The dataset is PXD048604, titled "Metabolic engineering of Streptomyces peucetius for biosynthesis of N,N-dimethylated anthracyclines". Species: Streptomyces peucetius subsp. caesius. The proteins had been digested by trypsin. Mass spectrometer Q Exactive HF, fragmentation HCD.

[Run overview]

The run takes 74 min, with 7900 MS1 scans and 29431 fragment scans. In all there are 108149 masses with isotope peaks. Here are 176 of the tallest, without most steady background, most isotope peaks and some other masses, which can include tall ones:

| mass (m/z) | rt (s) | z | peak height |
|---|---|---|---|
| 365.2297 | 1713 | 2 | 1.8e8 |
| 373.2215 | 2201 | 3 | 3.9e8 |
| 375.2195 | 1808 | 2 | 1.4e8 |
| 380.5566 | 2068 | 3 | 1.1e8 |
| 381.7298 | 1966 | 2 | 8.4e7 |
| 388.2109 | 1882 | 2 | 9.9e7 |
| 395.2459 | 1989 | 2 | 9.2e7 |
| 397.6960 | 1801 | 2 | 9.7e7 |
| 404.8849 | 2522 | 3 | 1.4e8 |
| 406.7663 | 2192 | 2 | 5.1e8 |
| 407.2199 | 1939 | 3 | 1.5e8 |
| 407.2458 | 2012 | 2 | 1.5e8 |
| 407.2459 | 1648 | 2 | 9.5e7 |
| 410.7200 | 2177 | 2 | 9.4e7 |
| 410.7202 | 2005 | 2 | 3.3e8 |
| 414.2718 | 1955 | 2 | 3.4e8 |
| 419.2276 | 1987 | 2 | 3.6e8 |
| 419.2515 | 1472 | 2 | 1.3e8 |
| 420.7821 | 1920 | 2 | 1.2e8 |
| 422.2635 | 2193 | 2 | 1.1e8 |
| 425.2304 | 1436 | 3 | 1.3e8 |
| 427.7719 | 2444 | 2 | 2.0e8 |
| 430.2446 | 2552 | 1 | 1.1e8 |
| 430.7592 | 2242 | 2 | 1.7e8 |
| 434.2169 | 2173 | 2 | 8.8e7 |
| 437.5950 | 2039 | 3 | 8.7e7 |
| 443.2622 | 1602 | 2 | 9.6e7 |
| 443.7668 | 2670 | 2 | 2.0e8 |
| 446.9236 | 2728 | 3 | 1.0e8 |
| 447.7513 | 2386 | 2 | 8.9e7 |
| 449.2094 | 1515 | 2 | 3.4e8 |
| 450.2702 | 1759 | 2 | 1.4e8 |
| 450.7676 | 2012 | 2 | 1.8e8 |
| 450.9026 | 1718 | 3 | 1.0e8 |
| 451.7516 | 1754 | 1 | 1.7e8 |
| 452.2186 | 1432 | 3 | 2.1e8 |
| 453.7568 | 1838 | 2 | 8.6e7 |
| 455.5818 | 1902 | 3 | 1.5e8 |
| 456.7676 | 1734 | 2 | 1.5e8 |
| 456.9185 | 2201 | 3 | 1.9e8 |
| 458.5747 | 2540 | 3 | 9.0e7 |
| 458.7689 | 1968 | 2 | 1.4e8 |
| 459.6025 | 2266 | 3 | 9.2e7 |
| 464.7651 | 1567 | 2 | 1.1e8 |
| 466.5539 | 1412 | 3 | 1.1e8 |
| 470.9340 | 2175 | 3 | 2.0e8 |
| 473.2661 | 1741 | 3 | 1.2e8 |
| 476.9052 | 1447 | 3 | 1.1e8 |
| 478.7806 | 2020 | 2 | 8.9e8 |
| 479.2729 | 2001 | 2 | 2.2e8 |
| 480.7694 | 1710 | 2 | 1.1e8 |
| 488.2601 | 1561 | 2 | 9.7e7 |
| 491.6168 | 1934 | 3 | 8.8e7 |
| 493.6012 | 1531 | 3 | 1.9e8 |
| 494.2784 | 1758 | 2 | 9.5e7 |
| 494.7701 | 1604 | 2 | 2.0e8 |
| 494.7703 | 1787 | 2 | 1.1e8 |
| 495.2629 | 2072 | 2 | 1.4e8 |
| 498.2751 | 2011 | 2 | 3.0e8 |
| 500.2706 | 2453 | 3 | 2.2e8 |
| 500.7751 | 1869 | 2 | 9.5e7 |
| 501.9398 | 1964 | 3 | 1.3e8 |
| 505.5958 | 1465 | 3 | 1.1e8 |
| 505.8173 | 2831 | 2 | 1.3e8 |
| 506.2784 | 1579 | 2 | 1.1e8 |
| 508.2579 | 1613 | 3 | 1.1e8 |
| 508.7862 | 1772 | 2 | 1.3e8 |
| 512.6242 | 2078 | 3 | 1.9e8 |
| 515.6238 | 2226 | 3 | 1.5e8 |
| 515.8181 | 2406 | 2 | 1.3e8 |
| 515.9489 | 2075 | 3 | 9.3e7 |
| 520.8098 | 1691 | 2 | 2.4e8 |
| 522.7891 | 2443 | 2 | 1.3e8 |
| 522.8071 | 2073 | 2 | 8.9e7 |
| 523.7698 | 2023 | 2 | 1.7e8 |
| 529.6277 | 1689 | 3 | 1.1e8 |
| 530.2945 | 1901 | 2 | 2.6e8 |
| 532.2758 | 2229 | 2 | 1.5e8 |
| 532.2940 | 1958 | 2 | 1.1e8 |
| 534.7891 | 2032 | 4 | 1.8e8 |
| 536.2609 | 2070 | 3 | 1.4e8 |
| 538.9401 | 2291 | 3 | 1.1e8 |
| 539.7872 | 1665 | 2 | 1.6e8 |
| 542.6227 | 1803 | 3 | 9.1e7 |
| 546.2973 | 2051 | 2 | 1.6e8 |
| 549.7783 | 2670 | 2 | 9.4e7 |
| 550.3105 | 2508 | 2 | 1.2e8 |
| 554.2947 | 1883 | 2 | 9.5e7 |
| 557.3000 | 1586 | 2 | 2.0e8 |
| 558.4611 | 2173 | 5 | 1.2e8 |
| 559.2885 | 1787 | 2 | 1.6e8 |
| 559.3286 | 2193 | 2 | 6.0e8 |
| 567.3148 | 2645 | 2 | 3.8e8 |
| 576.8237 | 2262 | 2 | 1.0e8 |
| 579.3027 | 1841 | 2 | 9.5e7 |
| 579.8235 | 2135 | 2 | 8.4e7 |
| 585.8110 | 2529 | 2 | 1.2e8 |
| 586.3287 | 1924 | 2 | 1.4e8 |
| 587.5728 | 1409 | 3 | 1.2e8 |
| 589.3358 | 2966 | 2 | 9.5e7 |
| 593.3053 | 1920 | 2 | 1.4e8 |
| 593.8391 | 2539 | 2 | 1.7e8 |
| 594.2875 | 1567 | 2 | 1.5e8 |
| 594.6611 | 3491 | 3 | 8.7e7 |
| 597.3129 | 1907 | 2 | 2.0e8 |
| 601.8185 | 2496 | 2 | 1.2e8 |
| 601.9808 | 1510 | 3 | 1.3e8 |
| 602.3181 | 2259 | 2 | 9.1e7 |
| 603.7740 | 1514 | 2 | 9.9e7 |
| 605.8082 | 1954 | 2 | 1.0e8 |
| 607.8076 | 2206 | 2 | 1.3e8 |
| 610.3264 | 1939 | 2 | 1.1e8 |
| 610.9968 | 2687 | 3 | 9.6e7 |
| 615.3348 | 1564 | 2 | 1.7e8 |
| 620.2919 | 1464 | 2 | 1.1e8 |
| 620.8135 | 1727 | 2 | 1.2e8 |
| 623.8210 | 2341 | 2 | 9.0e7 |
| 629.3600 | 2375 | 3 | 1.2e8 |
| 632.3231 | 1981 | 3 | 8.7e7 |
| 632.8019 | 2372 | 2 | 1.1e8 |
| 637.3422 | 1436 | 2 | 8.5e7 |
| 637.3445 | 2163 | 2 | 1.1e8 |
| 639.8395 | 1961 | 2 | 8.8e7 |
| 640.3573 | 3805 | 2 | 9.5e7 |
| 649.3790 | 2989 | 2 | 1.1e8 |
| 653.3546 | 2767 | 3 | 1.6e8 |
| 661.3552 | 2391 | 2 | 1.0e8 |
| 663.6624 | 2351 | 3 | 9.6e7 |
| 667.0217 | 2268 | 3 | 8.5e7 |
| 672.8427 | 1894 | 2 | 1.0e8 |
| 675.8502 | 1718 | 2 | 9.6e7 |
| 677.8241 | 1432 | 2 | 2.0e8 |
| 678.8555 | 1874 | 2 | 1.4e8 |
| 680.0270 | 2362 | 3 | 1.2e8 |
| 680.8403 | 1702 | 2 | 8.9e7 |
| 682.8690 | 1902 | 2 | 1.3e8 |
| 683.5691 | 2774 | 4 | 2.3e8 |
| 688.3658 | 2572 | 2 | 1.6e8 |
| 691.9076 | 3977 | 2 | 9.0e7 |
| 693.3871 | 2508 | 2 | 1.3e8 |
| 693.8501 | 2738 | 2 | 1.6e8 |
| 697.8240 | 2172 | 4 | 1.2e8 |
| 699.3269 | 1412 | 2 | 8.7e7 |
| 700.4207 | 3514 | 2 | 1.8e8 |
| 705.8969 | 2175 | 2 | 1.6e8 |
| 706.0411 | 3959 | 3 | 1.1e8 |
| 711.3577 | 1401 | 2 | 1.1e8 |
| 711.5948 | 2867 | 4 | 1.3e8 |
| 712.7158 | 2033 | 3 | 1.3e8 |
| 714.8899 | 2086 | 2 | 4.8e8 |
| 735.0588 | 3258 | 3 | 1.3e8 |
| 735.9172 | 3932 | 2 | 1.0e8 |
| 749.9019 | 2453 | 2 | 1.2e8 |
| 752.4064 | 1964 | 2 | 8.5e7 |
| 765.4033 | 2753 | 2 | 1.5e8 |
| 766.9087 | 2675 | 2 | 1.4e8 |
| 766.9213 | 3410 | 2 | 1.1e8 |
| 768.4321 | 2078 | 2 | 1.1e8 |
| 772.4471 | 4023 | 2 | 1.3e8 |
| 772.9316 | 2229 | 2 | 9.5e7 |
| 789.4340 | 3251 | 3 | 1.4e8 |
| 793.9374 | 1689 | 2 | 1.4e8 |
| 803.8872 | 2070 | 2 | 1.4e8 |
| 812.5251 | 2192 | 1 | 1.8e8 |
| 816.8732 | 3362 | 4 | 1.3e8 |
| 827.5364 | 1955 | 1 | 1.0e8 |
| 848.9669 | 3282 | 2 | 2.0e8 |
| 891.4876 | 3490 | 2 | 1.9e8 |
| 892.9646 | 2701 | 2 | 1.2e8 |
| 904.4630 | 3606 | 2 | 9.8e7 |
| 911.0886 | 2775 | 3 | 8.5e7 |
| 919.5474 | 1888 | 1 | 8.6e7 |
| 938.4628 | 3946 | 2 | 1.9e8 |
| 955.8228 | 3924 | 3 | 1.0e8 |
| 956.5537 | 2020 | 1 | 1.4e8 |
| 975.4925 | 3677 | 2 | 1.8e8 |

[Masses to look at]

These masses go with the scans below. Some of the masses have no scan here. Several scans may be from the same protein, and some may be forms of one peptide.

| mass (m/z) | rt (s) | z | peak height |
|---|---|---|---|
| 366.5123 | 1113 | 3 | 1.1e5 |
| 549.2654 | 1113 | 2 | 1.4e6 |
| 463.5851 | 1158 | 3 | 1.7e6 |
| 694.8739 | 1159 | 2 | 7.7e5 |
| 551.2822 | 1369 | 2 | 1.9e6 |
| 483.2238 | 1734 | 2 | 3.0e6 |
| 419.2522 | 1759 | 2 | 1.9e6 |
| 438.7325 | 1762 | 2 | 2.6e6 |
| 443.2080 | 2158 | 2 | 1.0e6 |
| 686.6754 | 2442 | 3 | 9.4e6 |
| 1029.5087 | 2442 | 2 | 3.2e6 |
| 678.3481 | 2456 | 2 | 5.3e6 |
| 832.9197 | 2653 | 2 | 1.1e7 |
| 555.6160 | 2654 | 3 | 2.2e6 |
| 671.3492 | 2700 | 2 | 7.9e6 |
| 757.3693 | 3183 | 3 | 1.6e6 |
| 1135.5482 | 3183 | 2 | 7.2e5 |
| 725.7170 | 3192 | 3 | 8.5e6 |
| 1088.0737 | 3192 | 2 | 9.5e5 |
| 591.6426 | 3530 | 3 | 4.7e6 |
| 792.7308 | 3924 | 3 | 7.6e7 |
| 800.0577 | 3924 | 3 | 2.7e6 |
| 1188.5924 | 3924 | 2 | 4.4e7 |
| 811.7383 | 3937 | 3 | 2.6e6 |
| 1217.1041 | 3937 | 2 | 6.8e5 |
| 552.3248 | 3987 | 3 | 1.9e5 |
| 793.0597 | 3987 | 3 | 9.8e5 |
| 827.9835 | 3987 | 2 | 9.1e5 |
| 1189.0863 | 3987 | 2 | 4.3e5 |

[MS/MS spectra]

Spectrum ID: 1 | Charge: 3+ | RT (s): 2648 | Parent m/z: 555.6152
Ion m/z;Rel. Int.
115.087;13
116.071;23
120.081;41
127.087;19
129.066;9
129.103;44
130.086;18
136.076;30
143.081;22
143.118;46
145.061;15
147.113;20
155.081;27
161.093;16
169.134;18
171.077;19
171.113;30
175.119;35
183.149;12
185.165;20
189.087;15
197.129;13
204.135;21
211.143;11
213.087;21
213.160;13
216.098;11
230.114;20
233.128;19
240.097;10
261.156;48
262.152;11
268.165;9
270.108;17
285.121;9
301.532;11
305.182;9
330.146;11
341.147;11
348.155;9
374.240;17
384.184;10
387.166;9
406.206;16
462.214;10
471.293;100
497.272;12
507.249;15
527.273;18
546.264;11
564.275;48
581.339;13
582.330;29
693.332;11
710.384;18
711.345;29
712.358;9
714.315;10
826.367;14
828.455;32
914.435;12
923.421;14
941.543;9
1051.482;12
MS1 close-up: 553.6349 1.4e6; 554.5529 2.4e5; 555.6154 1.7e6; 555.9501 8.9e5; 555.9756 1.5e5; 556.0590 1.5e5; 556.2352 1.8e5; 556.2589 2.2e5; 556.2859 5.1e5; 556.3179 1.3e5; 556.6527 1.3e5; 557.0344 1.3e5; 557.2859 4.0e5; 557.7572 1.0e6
Annotation:
ion	m/z
y1	175.119
y2	262.152
y4	406.206
y5	507.249
y6	564.275
y7	711.345
y8	826.367
y9	923.421
y9 2+	462.214
y11	1051.482
b2	145.061
b3	216.098
y6-H2O	546.264
y7-H2O	693.332
b4-H2O	285.121
b5-H2O	384.184
b6-H2O	497.272
GPD internal	270.108
AGPD internal	341.147
imm F	120.081
Peptide matches:
1) SGASVLVAGPDFGTGSSR	99%

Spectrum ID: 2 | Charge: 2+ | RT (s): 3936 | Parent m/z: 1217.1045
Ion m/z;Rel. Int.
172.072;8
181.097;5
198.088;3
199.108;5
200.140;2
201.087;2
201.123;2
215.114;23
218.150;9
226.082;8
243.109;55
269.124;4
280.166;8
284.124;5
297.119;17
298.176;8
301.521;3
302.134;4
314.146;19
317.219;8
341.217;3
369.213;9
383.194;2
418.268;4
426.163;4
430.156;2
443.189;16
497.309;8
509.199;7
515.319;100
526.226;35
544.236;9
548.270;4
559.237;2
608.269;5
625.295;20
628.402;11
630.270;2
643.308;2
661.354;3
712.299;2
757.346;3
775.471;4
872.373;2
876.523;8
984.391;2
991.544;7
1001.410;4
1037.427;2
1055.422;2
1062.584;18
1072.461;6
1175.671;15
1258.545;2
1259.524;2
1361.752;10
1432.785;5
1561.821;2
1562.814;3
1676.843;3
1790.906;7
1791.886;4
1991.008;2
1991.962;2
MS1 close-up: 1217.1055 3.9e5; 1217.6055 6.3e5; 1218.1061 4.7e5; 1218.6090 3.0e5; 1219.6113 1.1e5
Annotation:
ion	m/z
y2	218.150
y3	317.219
y4	418.268
y5	515.319
y6	628.402
y7	775.471
y8	876.523
y9	991.544
y10	1062.584
y11	1175.671
y12	1361.752
y13	1432.785
y14	1561.821
y15	1676.843
y16	1790.906
y18	1991.008
b1	172.072
b2	243.109
b3	314.146
b4	443.189
b5	544.236
b6	643.308
b7	757.346
b8	872.373
b9	1001.410
b10	1072.461
b11	1258.545
y2-H2O	200.140
y2-NH3	201.123
y5-H2O	497.309
b2-NH3	226.082
b3-NH3	297.119
b4-NH3	426.163
b5-H2O	526.226
b6-H2O	625.295
b9-NH3	984.391
b10-NH3	1055.422
a2	215.114
PT-H2O internal	181.097
PT internal	199.108
AE internal	201.087
PTV-H2O internal	280.166
AET-H2O internal	284.124
PTV internal	298.176
AET internal	302.134
PTVA internal	369.213
NDEA internal	430.156
y14 isotope	1562.814
Peptide matches:
1) [Carbamidomethyl]-NAAETVNDEAWLADTFIPTVAK	85%

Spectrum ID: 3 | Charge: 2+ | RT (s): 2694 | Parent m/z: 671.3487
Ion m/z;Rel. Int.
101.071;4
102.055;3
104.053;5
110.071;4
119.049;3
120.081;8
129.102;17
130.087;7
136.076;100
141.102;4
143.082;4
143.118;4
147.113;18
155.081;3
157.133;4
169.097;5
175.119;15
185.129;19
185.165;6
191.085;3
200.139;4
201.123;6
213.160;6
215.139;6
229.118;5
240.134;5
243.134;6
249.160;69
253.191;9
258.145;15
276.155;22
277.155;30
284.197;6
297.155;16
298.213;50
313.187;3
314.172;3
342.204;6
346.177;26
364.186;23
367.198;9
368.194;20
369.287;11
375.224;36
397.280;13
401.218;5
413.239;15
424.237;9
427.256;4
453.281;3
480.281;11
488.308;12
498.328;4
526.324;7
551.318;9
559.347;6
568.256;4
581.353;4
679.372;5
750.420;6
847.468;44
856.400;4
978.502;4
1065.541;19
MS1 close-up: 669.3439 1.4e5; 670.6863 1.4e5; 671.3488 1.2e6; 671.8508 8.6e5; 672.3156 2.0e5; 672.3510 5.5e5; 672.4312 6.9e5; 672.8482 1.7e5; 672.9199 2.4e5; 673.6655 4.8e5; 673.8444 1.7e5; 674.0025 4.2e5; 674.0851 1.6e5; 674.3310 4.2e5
Annotation:
ion	m/z
y1	147.113
y3	367.198
y4	480.281
y5	551.318
y6	679.372
y7	750.420
y8	847.468
y8 2+	424.237
y9	978.502
y10	1065.541
b2	277.155
b3	364.186
y1-H2O	129.102
y1-NH3	130.087
b3-H2O	346.177
a2	249.160
PA-CO internal	141.102
AI-CO internal	157.133
PA internal	169.097
AI internal	185.129
LS internal	201.123
PAQ internal	297.155
QAI internal	313.187
PAQA internal	368.194
imm Q	101.071
imm M	104.053
imm Y	136.076
Peptide matches:
1) YLSMPAQAIGYK	99%
Protein: DUF885 domain-containing protein (OGH68_04940, A0ABY6I1W2)

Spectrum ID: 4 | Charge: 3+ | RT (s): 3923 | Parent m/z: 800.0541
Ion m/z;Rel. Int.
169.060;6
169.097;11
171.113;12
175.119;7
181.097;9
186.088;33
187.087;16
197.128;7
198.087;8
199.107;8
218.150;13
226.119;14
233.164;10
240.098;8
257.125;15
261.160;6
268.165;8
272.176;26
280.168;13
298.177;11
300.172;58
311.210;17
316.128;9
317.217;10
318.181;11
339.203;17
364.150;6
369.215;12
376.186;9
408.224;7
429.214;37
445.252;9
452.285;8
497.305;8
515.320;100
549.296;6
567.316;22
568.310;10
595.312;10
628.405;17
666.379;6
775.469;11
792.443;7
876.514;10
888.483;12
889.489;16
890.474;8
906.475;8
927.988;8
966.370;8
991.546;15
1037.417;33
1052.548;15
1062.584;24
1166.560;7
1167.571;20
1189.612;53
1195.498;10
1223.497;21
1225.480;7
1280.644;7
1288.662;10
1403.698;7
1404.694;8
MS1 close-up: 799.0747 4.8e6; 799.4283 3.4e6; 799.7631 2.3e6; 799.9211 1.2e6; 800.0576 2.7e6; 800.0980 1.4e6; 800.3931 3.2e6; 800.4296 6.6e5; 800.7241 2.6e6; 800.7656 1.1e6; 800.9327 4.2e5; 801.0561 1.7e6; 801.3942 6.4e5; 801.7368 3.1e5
Against scan 2, the neutral mass is about 35.05 Da lighter. The peaks in common include that scan's y2, y3, y5, y6, y7, y8, y9 and y10. Shifted by that mass: scan 2's b9 to 966.370, b10 to 1037.417, b11 to 1223.497.
Annotation:
ion	m/z
y2	218.150
y3	317.217
y5	515.320
y6	628.405
y7	775.469
y8	876.514
y9	991.546
y10	1062.584
b2	186.088
b3	257.125
b9	966.370
b10	1037.417
b11	1223.497
y5-H2O	497.305
b2-NH3	169.060
b3-NH3	240.098
a11	1195.498
PTV-H2O internal	280.168
PTV internal	298.177
DTF internal	364.150
PTVA internal	369.215
Peptide matches:
1) NAAETVNDEAWLADTFIPTVAK + a sodium ion in place of a proton (+21.982 Da) (site open)	90%

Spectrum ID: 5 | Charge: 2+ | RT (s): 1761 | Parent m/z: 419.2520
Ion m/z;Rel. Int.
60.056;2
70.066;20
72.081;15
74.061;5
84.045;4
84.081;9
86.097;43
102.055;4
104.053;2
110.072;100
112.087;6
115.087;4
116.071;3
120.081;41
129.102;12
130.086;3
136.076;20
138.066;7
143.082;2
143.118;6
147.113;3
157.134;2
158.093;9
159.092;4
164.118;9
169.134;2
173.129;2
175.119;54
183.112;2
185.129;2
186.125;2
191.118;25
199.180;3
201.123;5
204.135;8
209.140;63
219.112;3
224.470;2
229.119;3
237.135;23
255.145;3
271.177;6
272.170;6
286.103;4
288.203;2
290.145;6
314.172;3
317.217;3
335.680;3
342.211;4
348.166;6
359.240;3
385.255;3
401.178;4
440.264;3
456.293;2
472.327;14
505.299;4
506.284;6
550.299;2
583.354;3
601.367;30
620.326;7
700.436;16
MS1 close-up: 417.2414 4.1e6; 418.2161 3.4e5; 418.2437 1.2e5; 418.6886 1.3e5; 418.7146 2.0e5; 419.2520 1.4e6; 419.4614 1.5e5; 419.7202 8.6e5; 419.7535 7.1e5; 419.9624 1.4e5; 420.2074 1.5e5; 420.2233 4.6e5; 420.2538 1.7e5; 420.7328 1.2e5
Annotation:
ion	m/z
y1	175.119
y2	288.203
y3	359.240
y4	472.327
y5	601.367
y6	700.436
b2	237.135
b5	550.299
y1-NH3	158.093
y2-NH3	271.177
y3-NH3	342.211
y5-H2O	583.354
b3-H2O	348.166
a2	209.140
LA-CO internal	157.134
LA internal	185.129
VE-CO internal	201.123
VE internal	229.119
ELA internal	314.172
imm V	72.081
imm E-H2O	84.045
imm L/I	86.097
imm E	102.055
imm H	110.072
imm R-NH3	112.087
Peptide matches:
1) HVELALR	99%
Protein: Citramalate synthase (cimA, A0ABY6IC80)

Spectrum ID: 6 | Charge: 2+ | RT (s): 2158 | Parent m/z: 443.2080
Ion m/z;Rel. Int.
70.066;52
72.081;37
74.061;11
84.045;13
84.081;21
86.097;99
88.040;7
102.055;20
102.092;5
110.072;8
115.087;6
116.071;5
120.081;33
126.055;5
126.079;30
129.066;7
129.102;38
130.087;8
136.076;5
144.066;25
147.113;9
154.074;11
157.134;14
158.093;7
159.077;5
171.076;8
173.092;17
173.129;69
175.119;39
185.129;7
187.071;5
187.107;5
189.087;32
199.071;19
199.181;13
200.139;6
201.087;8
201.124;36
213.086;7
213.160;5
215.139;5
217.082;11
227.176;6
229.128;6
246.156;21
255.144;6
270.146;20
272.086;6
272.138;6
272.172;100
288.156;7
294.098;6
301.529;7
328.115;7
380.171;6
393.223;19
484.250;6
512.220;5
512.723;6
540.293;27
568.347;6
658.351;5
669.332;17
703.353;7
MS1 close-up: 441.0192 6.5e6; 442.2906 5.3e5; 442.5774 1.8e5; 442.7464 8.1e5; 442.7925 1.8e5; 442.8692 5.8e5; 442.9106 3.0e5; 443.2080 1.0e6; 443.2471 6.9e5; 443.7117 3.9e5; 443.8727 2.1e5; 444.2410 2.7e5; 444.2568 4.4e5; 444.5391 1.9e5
Annotation:
ion	m/z
y1	175.119
y2	246.156
y3	393.223
y4	540.293
y5	669.332
b2	217.082
y1-NH3	158.093
y2-NH3	229.128
b2-H2O	199.071
b3-H2O	328.115
a1	88.040
a2	189.087
imm T	74.061
imm E-H2O	84.045
imm E	102.055
imm F	120.081
Peptide matches:
1) DTEFFAR	99%
Protein: Citramalate synthase (cimA, A0ABY6IC80)

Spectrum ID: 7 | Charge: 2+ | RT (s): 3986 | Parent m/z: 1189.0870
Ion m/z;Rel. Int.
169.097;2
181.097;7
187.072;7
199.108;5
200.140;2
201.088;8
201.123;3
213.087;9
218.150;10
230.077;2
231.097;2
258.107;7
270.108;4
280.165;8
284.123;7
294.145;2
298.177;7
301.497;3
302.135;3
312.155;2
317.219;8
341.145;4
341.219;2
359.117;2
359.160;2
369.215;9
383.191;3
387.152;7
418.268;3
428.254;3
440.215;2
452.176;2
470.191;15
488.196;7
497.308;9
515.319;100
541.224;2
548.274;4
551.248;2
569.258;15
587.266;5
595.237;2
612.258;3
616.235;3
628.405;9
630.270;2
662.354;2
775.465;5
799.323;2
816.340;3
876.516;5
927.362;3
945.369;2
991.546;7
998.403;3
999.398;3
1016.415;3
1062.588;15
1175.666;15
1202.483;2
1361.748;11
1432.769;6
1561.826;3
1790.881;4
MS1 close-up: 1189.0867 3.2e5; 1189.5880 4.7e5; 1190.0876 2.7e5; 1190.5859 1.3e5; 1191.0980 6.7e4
Against scan 2, this peptide measures about 56.03 Da lighter. The peaks in common include scan 2's y8, y9, y10, y11, y12, y13, y14 and y16. Shifted by that mass: scan 2's b2 to 187.072, b3 to 258.107, b4 to 387.152, b5 to 488.196, b6 to 587.266.
Annotation:
ion	m/z
y2	218.150
y3	317.219
y4	418.268
y5	515.319
y6	628.405
y7	775.465
y8	876.516
y9	991.546
y10	1062.588
y11	1175.666
y12	1361.748
y13	1432.769
y14	1561.826
y16	1790.881
b2	187.072
b3	258.107
b4	387.152
b5	488.196
b6	587.266
b8	816.340
b9	945.369
b10	1016.415
b11	1202.483
y2-H2O	200.140
y2-NH3	201.123
y5-H2O	497.308
b5-H2O	470.191
b6-H2O	569.258
b8-NH3	799.323
b9-H2O	927.362
b10-H2O	998.403
b10-NH3	999.398
PT-H2O internal	181.097
PT internal	199.108
AE internal	201.088
ET-H2O internal	213.087
ND internal	230.077
ET internal	231.097
PTV-H2O internal	280.165
AET-H2O internal	284.123
PTV internal	298.177
AET internal	302.135
PTVA internal	369.215
Peptide matches:
1) N[Deamidated]AAETVNDEAWLADTFIPTVAK	99%

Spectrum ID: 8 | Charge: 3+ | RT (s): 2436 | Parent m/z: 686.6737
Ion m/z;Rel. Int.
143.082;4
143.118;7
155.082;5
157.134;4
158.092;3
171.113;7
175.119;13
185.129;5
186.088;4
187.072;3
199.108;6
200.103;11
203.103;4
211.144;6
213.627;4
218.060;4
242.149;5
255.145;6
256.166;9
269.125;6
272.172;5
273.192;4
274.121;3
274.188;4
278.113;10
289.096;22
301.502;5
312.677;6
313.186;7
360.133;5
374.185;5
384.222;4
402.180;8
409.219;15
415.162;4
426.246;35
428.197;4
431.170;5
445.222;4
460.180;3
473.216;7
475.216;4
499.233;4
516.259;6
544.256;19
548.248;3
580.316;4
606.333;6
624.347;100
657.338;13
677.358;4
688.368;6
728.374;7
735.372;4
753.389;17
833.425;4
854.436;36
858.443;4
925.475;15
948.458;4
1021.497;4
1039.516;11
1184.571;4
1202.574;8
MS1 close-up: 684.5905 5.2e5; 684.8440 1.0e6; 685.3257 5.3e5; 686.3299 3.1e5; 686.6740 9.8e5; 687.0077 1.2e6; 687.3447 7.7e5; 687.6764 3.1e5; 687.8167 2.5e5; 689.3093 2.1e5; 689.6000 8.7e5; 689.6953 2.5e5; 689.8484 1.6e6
Annotation:
ion	m/z
y1	175.119
y2	272.172
y4	426.246
y4 2+	213.627
y6	624.347
y6 2+	312.677
y7	753.389
y8	854.436
y9	925.475
y10	1039.516
y11	1202.574
b2	143.082
b3	256.166
b5	473.216
b6	544.256
b7	657.338
b8	728.374
y1-NH3	158.092
y2-NH3	255.145
y4-NH3	409.219
y6-H2O	606.333
y7-H2O	735.372
y11-H2O	1184.571
a5	445.222
a6	516.259
PG internal	155.082
AL-CO internal	157.134
PT-CO internal	171.113
AL internal	185.129
NA internal	186.088
PT internal	199.108
AQ internal	200.103
C[Carbamidomethyl]G internal	218.060
GAI internal	242.149
LC[Carbamidomethyl] internal	274.121
YN internal	278.113
C[Carbamidomethyl]GA internal	289.096
IAQ internal	313.186
AIAQ internal	384.222
ALC[Carbamidomethyl]G internal	402.180
Peptide matches:
1) AALC[Carbamidomethyl]GAIAQYNATEPTPGPR	99%

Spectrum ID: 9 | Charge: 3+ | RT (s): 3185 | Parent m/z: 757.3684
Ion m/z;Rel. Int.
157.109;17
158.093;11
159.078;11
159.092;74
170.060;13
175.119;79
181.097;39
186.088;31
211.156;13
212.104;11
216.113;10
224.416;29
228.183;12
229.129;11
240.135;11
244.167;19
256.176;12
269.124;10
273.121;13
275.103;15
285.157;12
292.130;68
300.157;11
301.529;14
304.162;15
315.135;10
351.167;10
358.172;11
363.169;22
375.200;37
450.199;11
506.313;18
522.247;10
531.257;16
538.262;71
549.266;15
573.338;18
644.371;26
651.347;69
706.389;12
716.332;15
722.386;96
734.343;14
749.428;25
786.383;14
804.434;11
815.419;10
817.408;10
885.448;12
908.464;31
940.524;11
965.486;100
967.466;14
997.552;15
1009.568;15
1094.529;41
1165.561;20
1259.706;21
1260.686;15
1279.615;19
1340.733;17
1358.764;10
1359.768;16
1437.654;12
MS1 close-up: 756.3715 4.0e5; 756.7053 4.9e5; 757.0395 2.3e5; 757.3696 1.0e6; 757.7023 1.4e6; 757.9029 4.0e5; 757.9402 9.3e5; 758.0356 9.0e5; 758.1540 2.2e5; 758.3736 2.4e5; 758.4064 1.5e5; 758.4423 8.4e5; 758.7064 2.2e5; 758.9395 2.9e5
Annotation:
ion	m/z
y1	175.119
y2	304.162
y3	375.200
y4	538.262
y5	651.347
y6	722.386
y7	908.464
y8	965.486
y9	1094.529
y10	1165.561
y11	1279.615
b2	292.130
b3	363.169
b4	450.199
b5	549.266
b7	734.343
y1-H2O	157.109
y1-NH3	158.093
y3-NH3	358.172
b2-NH3	275.103
b5-H2O	531.257
b7-H2O	716.332
AS internal	159.078
GQ internal	186.088
SAN internal	273.121
VGQ internal	285.157
imm W	159.092
Peptide matches:
1) YQASVGQVSANAEGWALYAER	99%
Protein: DUF885 domain-containing protein (OGH68_04940, A0ABY6I1W2)

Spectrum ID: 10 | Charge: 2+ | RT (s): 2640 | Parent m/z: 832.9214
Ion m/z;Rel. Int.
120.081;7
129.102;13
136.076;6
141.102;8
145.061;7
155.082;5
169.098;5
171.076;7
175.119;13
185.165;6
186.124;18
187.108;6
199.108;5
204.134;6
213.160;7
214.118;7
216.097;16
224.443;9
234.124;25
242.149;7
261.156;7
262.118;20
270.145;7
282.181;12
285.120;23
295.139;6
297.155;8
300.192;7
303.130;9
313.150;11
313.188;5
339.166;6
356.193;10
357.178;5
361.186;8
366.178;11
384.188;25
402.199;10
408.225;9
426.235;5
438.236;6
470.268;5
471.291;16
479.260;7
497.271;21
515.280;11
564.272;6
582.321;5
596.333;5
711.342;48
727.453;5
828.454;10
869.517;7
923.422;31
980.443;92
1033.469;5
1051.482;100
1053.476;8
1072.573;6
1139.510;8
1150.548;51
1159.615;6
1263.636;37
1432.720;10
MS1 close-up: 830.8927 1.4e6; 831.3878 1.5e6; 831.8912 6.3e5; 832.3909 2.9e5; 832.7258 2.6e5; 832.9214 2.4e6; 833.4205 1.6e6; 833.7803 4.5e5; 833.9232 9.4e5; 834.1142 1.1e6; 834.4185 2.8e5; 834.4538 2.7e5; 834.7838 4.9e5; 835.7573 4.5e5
Same neutral mass as scan 1, at another charge and at about the same time. Recurring here: that scan's b2, b3, y1, y6, y7, y9 and y11.
Annotation:
ion	m/z
y1	175.119
y6	564.272
y7	711.342
y9	923.422
y10	980.443
y11	1051.482
y12	1150.548
y13	1263.636
b2	145.061
b3	216.097
b4	303.130
b5	402.199
b6	515.280
y11-H2O	1033.469
b4-H2O	285.120
b5-H2O	384.188
b6-H2O	497.271
GP internal	155.082
SV-H2O internal	169.098
VL-CO internal	185.165
SV internal	187.108
VL internal	213.160
SVL-H2O internal	282.181
SVL internal	300.192
imm F	120.081
Peptide matches:
1) SGASVLVAGPDFGTGSSR	99%

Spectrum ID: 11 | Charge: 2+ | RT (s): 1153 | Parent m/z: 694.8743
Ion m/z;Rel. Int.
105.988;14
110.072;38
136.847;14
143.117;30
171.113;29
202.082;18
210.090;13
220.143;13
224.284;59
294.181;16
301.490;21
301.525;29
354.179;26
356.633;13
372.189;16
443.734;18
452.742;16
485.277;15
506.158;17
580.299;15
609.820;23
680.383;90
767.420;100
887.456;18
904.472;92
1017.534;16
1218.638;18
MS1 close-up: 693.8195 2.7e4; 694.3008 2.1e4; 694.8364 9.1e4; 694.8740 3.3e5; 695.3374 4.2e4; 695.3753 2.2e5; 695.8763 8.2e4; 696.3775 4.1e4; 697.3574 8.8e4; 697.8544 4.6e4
Annotation:
ion	m/z
y6	680.383
y7	767.420
y8	904.472
y8 2+	452.742
y11	1218.638
y11 2+	609.820
b2	171.113
b4	372.189
b5	485.277
y8-NH3	887.456
y8-H2O 2+	443.734
b4-H2O	354.179
a2	143.117
SN internal	202.082
imm H	110.072
Peptide matches:
1) AVSNIHSPAHTVR	90%
Protein: DUF885 domain-containing protein (OGH68_04940, A0ABY6I1W2)

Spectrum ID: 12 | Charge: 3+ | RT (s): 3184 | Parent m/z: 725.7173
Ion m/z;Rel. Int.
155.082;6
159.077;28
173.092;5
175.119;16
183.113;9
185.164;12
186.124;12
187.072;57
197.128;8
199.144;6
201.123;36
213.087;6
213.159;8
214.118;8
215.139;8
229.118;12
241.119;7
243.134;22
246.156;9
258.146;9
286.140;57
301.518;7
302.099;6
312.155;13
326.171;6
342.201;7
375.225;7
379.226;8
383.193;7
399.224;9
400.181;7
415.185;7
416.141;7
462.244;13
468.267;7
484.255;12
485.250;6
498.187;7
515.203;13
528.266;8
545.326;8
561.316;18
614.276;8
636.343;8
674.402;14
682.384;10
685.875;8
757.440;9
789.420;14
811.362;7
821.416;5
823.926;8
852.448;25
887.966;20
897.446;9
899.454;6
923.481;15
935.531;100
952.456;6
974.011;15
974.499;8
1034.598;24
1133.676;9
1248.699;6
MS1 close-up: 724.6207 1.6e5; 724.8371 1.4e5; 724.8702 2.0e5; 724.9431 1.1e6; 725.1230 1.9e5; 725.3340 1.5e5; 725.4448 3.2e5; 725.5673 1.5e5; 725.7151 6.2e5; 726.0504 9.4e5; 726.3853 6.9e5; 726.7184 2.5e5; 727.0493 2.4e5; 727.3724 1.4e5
Annotation:
ion	m/z
y1	175.119
y7	757.440
y7 2+	379.226
y13 2+	636.343
y14 2+	685.875
y16 2+	823.926
y17 2+	852.448
y18 2+	887.966
y19 2+	923.481
y20 2+	974.011
b2	229.118
y6-NH3 2+	342.201
b3-H2O	312.155
b4-H2O	383.193
a2	201.123
EVVA internal	399.224
Peptide matches:
1) DLTAAGFEVVATAGDGAQAVRR	90%

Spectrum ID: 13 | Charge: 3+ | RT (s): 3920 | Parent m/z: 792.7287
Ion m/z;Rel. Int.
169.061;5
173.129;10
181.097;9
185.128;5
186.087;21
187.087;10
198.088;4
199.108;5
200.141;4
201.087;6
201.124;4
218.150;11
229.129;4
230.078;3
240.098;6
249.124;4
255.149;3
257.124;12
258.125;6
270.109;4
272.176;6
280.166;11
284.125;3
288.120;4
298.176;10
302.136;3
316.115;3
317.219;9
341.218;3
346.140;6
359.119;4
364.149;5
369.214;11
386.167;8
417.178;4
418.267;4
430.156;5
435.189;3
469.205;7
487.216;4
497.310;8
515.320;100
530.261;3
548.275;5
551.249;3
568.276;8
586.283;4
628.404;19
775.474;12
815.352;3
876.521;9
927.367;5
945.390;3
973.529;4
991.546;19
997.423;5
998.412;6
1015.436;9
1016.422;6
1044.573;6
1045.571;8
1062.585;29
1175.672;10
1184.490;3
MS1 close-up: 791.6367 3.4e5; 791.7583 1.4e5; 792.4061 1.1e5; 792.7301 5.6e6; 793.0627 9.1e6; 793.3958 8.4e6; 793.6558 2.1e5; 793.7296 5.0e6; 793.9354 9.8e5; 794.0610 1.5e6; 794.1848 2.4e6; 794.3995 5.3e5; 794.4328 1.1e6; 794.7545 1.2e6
Against scan 2, the neutral mass is about 57.03 Da lighter. Shared peaks include scan 2's y4, y5, y6, y7, y8, y9, y10 and y11. Moved by the same mass: scan 2's b4 to 386.167, b5 to 487.216, b6 to 586.283, b8 to 815.352, b10 to 1015.436.
Annotation:
ion	m/z
y2	218.150
y3	317.219
y4	418.267
y5	515.320
y6	628.404
y7	775.474
y8	876.521
y9	991.546
y10	1062.585
y11	1175.672
b2	186.087
b3	257.124
b4	386.167
b5	487.216
b6	586.283
b8	815.352
b10	1015.436
y2-H2O	200.141
y2-NH3	201.124
y5-H2O	497.310
y9-H2O	973.529
y10-H2O	1044.573
b2-NH3	169.061
b3-NH3	240.098
b5-H2O	469.205
b6-H2O	568.276
b9-NH3	927.367
b10-H2O	997.423
b10-NH3	998.412
b11-NH3	1184.490
a3	229.129
PT-H2O internal	181.097
LA internal	185.128
PT internal	199.108
AE internal	201.087
ND internal	230.078
TF internal	249.124
AW internal	258.125
ADT-H2O internal	270.109
PTV-H2O internal	280.166
AET-H2O internal	284.125
ADT internal	288.120
PTV internal	298.176
AET internal	302.136
DEA internal	316.115
DTF-H2O internal	346.140
NDE internal	359.119
DTF internal	364.149
PTVA internal	369.214
NDEA internal	430.156
ADTF internal	435.189
y10-H2O isotope	1045.571
Peptide matches:
1) NAAETVNDEAWLADTFIPTVAK	99%

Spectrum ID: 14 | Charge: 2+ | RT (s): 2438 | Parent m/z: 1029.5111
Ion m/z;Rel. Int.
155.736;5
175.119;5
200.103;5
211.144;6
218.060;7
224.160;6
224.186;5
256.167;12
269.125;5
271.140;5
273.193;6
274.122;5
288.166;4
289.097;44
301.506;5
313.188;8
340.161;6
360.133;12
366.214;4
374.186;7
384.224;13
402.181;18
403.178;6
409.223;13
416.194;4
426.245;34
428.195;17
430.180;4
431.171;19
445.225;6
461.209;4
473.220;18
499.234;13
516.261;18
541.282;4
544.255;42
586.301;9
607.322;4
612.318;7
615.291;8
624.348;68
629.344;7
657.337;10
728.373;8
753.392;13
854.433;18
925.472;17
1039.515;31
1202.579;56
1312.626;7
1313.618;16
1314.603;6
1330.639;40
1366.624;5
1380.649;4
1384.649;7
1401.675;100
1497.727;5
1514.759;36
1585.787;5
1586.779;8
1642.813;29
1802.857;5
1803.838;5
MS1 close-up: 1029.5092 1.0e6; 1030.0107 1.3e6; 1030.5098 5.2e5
The same neutral mass as scan 8, at another charge and at about the same time. The peaks in common include that scan's y1, y4, y6, y7, y8, y9, y10 and y11.
Annotation:
ion	m/z
y1	175.119
y4	426.245
y6	624.348
y7	753.392
y8	854.433
y9	925.472
y10	1039.515
y11	1202.579
y12	1330.639
y13	1401.675
y14	1514.759
y15	1585.787
y16	1642.813
y17	1802.857
b3	256.167
b4	416.194
b5	473.220
b6	544.255
b7	657.337
b8	728.373
y4-NH3	409.223
y6-NH3	607.322
y12-H2O	1312.626
y12-NH3	1313.618
y13-NH3	1384.649
y14-NH3	1497.727
a5	445.225
a6	516.261
a7	629.344
AQ internal	200.103
C[Carbamidomethyl]G internal	218.060
LC[Carbamidomethyl] internal	274.122
C[Carbamidomethyl]GA internal	289.097
IAQ internal	313.188
AIAQ internal	384.224
ALC[Carbamidomethyl]G internal	402.181
y15 isotope	1586.779
Peptide matches:
1) AALC[Carbamidomethyl]GAIAQYNATEPTPGPR	99%

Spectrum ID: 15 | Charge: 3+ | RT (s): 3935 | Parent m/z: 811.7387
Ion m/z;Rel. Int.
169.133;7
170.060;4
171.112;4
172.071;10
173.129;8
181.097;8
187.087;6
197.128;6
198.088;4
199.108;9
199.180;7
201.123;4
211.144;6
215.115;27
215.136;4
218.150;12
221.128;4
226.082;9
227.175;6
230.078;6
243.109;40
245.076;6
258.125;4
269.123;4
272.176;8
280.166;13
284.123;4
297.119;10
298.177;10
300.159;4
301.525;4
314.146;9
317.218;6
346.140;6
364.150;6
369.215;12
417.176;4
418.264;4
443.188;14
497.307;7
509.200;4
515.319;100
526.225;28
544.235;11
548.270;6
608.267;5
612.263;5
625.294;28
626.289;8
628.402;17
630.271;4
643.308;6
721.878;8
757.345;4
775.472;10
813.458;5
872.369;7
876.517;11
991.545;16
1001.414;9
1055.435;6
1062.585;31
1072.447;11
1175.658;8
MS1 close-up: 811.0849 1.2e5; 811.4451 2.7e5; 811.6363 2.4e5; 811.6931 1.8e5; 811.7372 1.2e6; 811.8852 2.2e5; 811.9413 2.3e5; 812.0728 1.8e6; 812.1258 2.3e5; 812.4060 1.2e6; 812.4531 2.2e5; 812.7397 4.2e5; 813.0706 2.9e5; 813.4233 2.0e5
Same neutral mass as scan 2, at another charge and at about the same time. Shared peaks include that scan's y4, y5, y6, y7, y8, y9, y10 and y11.
Annotation:
ion	m/z
y2	218.150
y3	317.218
y4	418.264
y5	515.319
y6	628.402
y7	775.472
y8	876.517
y9	991.545
y10	1062.585
y11	1175.658
b1	172.071
b2	243.109
b3	314.146
b4	443.188
b5	544.235
b6	643.308
b7	757.345
b8	872.369
b9	1001.414
b10	1072.447
y2-NH3	201.123
y5-H2O	497.307
b2-NH3	226.082
b3-NH3	297.119
b5-H2O	526.225
b6-H2O	625.294
b10-NH3	1055.435
a2	215.115
VA internal	171.112
PT-H2O internal	181.097
PT internal	199.108
IP internal	211.144
ND internal	230.078
DE internal	245.076
AW internal	258.125
PTV-H2O internal	280.166
PTV internal	298.177
DTF-H2O internal	346.140
DTF internal	364.150
PTVA internal	369.215
Peptide matches:
1) [Carbamidomethyl]-NAAETVNDEAWLADTFIPTVAK	90%

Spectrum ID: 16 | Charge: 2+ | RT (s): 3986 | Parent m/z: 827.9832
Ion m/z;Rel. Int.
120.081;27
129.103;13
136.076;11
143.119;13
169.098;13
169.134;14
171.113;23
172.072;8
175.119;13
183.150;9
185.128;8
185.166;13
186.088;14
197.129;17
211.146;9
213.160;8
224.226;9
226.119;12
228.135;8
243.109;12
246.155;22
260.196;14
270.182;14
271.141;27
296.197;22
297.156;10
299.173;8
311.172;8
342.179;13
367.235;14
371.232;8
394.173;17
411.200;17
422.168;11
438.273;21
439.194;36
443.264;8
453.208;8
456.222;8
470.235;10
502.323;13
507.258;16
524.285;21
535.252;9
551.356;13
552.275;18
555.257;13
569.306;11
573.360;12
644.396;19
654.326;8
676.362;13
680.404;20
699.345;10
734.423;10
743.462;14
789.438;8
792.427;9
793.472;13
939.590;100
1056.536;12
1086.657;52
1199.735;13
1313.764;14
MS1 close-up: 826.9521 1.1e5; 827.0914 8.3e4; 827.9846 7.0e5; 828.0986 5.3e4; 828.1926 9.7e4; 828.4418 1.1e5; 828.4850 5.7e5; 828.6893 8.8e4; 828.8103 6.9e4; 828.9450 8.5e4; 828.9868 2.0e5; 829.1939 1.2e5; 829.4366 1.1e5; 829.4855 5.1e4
Annotation:
ion	m/z
y2	260.196
y4	502.323
y5	573.360
y6	644.396
y7	743.462
y9	939.590
y10	1086.657
y11	1199.735
y12	1313.764
b3	271.141
b4	342.179
b5	456.222
b6	569.306
y3-H2O	371.232
b5-NH3	439.194
b6-NH3	552.275
b7-NH3	699.345
a2	129.103
VA-CO internal	143.119
PV-CO internal	169.134
VA internal	171.113
GN internal	172.072
AL internal	185.128
NA internal	186.088
PV internal	197.129
NL internal	228.135
GNA internal	243.109
VVA internal	270.182
PVV internal	296.197
ANL internal	299.173
PVVA internal	367.235
PVVAA internal	438.273
FPVV internal	443.264
PVVAAL internal	551.356
imm F	120.081
Peptide matches:
1) VGNANLFPVVAALELK	99%
Protein: Citramalate synthase (cimA, A0ABY6IC80)

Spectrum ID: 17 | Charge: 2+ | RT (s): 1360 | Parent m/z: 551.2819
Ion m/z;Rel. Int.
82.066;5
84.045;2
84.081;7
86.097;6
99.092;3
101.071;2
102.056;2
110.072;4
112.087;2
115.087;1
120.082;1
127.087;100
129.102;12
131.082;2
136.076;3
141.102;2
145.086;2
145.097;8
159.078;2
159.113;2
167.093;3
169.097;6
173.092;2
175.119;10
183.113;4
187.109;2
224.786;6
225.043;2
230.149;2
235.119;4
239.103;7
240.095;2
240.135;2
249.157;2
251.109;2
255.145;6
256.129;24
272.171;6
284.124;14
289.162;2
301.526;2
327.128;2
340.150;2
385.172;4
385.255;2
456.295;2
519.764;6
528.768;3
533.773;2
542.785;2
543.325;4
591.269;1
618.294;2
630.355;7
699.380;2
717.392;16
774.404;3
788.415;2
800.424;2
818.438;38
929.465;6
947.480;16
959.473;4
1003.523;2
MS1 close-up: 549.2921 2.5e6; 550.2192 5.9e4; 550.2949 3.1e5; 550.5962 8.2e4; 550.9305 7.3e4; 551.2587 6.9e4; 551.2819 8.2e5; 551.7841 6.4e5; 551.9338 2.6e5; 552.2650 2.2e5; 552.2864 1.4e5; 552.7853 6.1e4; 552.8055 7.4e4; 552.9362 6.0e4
Annotation:
ion	m/z
y1	175.119
y2	272.171
y3	385.255
y4	456.295
y5	543.325
y6	630.355
y7	717.392
y8	818.438
y9	947.480
b2	284.124
b3	385.172
y2-NH3	255.145
y7-H2O	699.380
y8-H2O	800.424
y9-H2O	929.465
a1	127.087
a2	256.129
SA-CO internal	131.082
SA internal	159.078
imm E-H2O	84.045
imm L/I	86.097
imm E	102.056
imm R-NH3	112.087
Peptide matches:
1) [Carbamidomethyl]-PETSSSALPR	85%
Protein: DUF885 domain-containing protein (OGH68_04940, A0ABY6I1W2)

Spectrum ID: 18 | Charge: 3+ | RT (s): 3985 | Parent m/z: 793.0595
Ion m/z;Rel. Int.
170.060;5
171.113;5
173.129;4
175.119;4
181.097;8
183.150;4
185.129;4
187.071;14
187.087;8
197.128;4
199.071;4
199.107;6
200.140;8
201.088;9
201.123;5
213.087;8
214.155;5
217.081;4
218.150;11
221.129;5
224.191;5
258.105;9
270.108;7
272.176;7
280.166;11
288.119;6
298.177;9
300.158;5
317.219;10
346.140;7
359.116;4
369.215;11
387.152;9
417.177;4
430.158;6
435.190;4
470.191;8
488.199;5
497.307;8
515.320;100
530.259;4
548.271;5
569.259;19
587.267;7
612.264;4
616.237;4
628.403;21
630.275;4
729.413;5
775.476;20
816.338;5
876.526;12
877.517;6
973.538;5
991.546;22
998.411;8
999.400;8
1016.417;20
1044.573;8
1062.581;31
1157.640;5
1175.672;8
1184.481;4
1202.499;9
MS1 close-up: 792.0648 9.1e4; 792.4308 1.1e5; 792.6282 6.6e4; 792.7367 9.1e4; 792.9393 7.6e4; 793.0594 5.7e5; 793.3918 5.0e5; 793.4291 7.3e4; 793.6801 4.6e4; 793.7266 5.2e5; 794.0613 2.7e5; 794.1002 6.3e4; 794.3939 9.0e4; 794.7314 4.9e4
Same neutral mass as scan 7, in a different charge state and at about the same time. The peaks in common include scan 7's y3, y5, y6, y7, y8, y9, y10 and y11.
Annotation:
ion	m/z
y2	218.150
y3	317.219
y5	515.320
y6	628.403
y7	775.476
y8	876.526
y9	991.546
y10	1062.581
y11	1175.672
b2	187.071
b3	258.105
b4	387.152
b5	488.199
b6	587.267
b8	816.338
b10	1016.417
b11	1202.499
y2-H2O	200.140
y2-NH3	201.123
y5-H2O	497.307
y9-H2O	973.538
y10-H2O	1044.573
b5-H2O	470.191
b6-H2O	569.259
b10-H2O	998.411
b10-NH3	999.400
b11-H2O	1184.481
VA internal	171.113
PT-H2O internal	181.097
LA internal	185.129
DT-H2O internal	199.071
PT internal	199.107
AE internal	201.088
DT internal	217.081
ADT-H2O internal	270.108
PTV-H2O internal	280.166
ADT internal	288.119
PTV internal	298.177
LAD internal	300.158
PTVA internal	369.215
NDEA internal	430.158
ADTF internal	435.190
Peptide matches:
1) N[Deamidated]AAETVNDEAWLADTFIPTVAK	99%

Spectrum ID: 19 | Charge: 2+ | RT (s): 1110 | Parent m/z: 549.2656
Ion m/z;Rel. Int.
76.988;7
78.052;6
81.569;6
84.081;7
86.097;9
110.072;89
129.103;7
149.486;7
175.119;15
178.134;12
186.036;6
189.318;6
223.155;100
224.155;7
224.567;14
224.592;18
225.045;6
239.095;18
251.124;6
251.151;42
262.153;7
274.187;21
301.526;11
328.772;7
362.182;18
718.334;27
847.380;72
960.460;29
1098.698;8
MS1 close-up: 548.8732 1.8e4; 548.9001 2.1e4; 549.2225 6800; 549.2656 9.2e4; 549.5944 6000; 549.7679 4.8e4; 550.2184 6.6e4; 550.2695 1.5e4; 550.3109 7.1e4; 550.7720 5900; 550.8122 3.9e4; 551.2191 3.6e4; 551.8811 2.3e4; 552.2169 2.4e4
Annotation:
ion	m/z
y1	175.119
y2	274.187
y6	718.334
y7	847.380
y8	960.460
b2	251.151
b3-H2O	362.182
a2	223.155
imm L/I	86.097
imm H	110.072
Peptide matches:
1) HIEGEEEVR	99%
Protein: DUF885 domain-containing protein (OGH68_04940, A0ABY6I1W2)

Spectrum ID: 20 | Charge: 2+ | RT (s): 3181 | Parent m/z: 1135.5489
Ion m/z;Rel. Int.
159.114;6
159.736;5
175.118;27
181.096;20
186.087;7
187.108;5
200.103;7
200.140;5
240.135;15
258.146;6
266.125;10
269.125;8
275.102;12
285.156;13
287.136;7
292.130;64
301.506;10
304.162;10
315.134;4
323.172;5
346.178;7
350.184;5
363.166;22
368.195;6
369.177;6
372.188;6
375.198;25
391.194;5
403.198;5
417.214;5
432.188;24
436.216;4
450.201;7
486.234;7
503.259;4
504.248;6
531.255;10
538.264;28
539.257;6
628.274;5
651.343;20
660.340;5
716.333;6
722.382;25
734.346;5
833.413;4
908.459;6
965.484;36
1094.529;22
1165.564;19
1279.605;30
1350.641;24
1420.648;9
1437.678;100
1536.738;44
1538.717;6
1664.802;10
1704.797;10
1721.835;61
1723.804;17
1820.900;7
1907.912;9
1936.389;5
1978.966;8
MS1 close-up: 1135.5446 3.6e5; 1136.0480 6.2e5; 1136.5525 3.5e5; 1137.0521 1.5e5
Same neutral mass as scan 9, at another charge and at about the same time. Shared peaks include that scan's y4, y5, y6, y7, y8, y9, y10 and y11.
Annotation:
ion	m/z
y1	175.118
y2	304.162
y3	375.198
y4	538.264
y5	651.343
y6	722.382
y7	908.459
y8	965.484
y9	1094.529
y10	1165.564
y11	1279.605
y12	1350.641
y13	1437.678
y14	1536.738
y15	1664.802
y16	1721.835
y17	1820.900
y18	1907.912
y19	1978.966
b2	292.130
b3	363.166
b4	450.201
b7	734.346
b8	833.413
y2-NH3	287.136
y13-NH3	1420.648
y16-NH3	1704.797
b2-NH3	275.102
b4-H2O	432.188
b5-H2O	531.255
b7-H2O	716.333
SV-CO internal	159.114
GQ internal	186.087
SV internal	187.108
QA internal	200.103
ASV-H2O internal	240.135
ASV internal	258.146
VGQ internal	285.156
SVGQ internal	372.188
Peptide matches:
1) YQASVGQVSANAEGWALYAER	99%
Protein: DUF885 domain-containing protein (OGH68_04940, A0ABY6I1W2)

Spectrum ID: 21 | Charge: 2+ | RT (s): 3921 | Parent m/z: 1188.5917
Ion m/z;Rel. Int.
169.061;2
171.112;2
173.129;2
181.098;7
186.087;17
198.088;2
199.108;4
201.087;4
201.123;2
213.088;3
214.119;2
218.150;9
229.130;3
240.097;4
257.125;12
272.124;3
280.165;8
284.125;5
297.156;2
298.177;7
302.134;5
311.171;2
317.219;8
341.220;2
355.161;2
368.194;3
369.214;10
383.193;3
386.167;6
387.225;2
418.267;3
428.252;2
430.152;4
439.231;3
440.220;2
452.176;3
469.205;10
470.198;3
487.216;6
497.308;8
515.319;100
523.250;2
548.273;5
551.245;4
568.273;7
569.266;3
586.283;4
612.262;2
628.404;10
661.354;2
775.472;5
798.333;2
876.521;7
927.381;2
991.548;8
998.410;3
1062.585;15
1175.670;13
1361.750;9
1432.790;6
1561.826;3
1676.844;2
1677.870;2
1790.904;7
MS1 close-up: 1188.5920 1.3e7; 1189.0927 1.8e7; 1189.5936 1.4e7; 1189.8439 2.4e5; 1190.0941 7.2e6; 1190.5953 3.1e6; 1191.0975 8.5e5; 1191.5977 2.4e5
Same neutral mass as scan 13, at another charge and at about the same time. Shared peaks include that scan's y4, y5, y6, y7, y8, y9, y10 and y11.
Annotation:
ion	m/z
y2	218.150
y3	317.219
y4	418.267
y5	515.319
y6	628.404
y7	775.472
y8	876.521
y9	991.548
y10	1062.585
y11	1175.670
y12	1361.750
y13	1432.790
y14	1561.826
y15	1676.844
y16	1790.904
b2	186.087
b3	257.125
b4	386.167
b5	487.216
b6	586.283
y2-NH3	201.123
y5-H2O	497.308
b2-NH3	169.061
b3-NH3	240.097
b5-H2O	469.205
b6-H2O	568.273
b8-NH3	798.333
b10-NH3	998.410
a3	229.130
VA internal	171.112
PT-H2O internal	181.098
PT internal	199.108
AE internal	201.087
VN internal	214.119
AAE internal	272.124
PTV-H2O internal	280.165
AET-H2O internal	284.125
PTV internal	298.177
AET internal	302.134
PTVA internal	369.214
Peptide matches:
1) NAAETVNDEAWLADTFIPTVAK	99%

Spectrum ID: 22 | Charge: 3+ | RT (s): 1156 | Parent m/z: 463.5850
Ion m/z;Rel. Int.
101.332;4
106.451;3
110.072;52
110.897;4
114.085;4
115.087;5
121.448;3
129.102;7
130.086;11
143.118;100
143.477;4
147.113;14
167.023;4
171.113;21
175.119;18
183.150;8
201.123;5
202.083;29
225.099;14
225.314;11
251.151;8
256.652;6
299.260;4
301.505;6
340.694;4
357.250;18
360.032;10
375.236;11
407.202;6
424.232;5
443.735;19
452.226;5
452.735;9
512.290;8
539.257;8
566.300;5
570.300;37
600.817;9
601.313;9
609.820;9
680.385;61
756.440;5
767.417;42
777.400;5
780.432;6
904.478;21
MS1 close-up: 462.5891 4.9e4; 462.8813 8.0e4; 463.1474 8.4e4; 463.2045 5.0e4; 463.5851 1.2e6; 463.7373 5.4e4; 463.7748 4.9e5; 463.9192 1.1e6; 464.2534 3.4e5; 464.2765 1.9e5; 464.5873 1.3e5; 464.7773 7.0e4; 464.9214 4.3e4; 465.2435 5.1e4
Same neutral mass as scan 11, in a different charge state and at about the same time. Shared peaks include scan 11's b2, y6, y7, y8, y8 2+ and y11 2+.
Annotation:
ion	m/z
y1	175.119
y3	375.236
y4	512.290
y4 2+	256.652
y6	680.385
y6 2+	340.694
y7	767.417
y8	904.478
y8 2+	452.735
y10 2+	566.300
y11 2+	609.820
b2	171.113
y8-H2O 2+	443.735
y11-H2O 2+	600.817
y11-NH3 2+	601.313
a2	143.118
TV internal	201.123
SN internal	202.083
HS internal	225.099
IH internal	251.151
PAHT internal	407.202
SNIH internal	452.226
imm H	110.072
Peptide matches:
1) AVSNIHSPAHTVR	99%
Protein: DUF885 domain-containing protein (OGH68_04940, A0ABY6I1W2)

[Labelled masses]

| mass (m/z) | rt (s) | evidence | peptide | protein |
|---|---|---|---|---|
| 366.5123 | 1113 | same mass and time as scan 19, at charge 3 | HIEGEEEVR | DUF885 domain-containing protein (A0ABY6I1W2) |
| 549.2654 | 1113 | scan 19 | HIEGEEEVR | DUF885 domain-containing protein (A0ABY6I1W2) |
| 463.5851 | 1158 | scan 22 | AVSNIHSPAHTVR | DUF885 domain-containing protein (A0ABY6I1W2) |
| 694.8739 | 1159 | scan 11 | AVSNIHSPAHTVR | DUF885 domain-containing protein (A0ABY6I1W2) |
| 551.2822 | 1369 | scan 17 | [Carbamidomethyl]-PETSSSALPR | DUF885 domain-containing protein (A0ABY6I1W2) |
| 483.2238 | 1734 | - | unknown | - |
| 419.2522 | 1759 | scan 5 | HVELALR | cimA |
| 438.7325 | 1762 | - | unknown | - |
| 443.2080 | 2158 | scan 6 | DTEFFAR | cimA |
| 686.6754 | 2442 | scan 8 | AALC[Carbamidomethyl]GAIAQYNATEPTPGPR | - |
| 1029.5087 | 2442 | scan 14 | AALC[Carbamidomethyl]GAIAQYNATEPTPGPR | - |
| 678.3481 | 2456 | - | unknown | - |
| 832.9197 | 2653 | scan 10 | SGASVLVAGPDFGTGSSR | - |
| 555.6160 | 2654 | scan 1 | SGASVLVAGPDFGTGSSR | - |
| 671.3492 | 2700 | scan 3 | YLSMPAQAIGYK | DUF885 domain-containing protein (A0ABY6I1W2) |
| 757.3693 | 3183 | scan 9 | YQASVGQVSANAEGWALYAER | DUF885 domain-containing protein (A0ABY6I1W2) |
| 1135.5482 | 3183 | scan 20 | YQASVGQVSANAEGWALYAER | DUF885 domain-containing protein (A0ABY6I1W2) |
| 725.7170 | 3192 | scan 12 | DLTAAGFEVVATAGDGAQAVRR | - |
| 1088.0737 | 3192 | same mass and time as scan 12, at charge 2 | DLTAAGFEVVATAGDGAQAVRR | - |
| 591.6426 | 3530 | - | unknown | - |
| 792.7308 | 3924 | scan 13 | NAAETVNDEAWLADTFIPTVAK | - |
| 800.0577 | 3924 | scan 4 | NAAETVNDEAWLADTFIPTVAK plus a sodium ion in place of a proton (+21.982 Da), site not determined | - |
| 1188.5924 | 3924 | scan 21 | NAAETVNDEAWLADTFIPTVAK | - |
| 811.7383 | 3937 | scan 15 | [Carbamidomethyl]-NAAETVNDEAWLADTFIPTVAK | - |
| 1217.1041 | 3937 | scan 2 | [Carbamidomethyl]-NAAETVNDEAWLADTFIPTVAK | - |
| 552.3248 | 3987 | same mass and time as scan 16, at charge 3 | VGNANLFPVVAALELK | cimA |
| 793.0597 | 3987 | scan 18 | N[Deamidated]AAETVNDEAWLADTFIPTVAK | - |
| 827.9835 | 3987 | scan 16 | VGNANLFPVVAALELK | cimA |
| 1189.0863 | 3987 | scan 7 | N[Deamidated]AAETVNDEAWLADTFIPTVAK | - |

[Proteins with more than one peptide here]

- Scans 3, 9, 11, 17, 19, 20 and 22: 5 peptides of DUF885 domain-containing protein (OGH68_04940, A0ABY6I1W2). These scans cover residues 2-11, 103-115, 296-304, 404-424 and 503-514 of its 562 residues.
- Scans 5, 6 and 16: 3 peptides of Citramalate synthase (cimA, A0ABY6IC80). These scans cover residues 65-71, 123-129 and 252-267 of its 539 residues.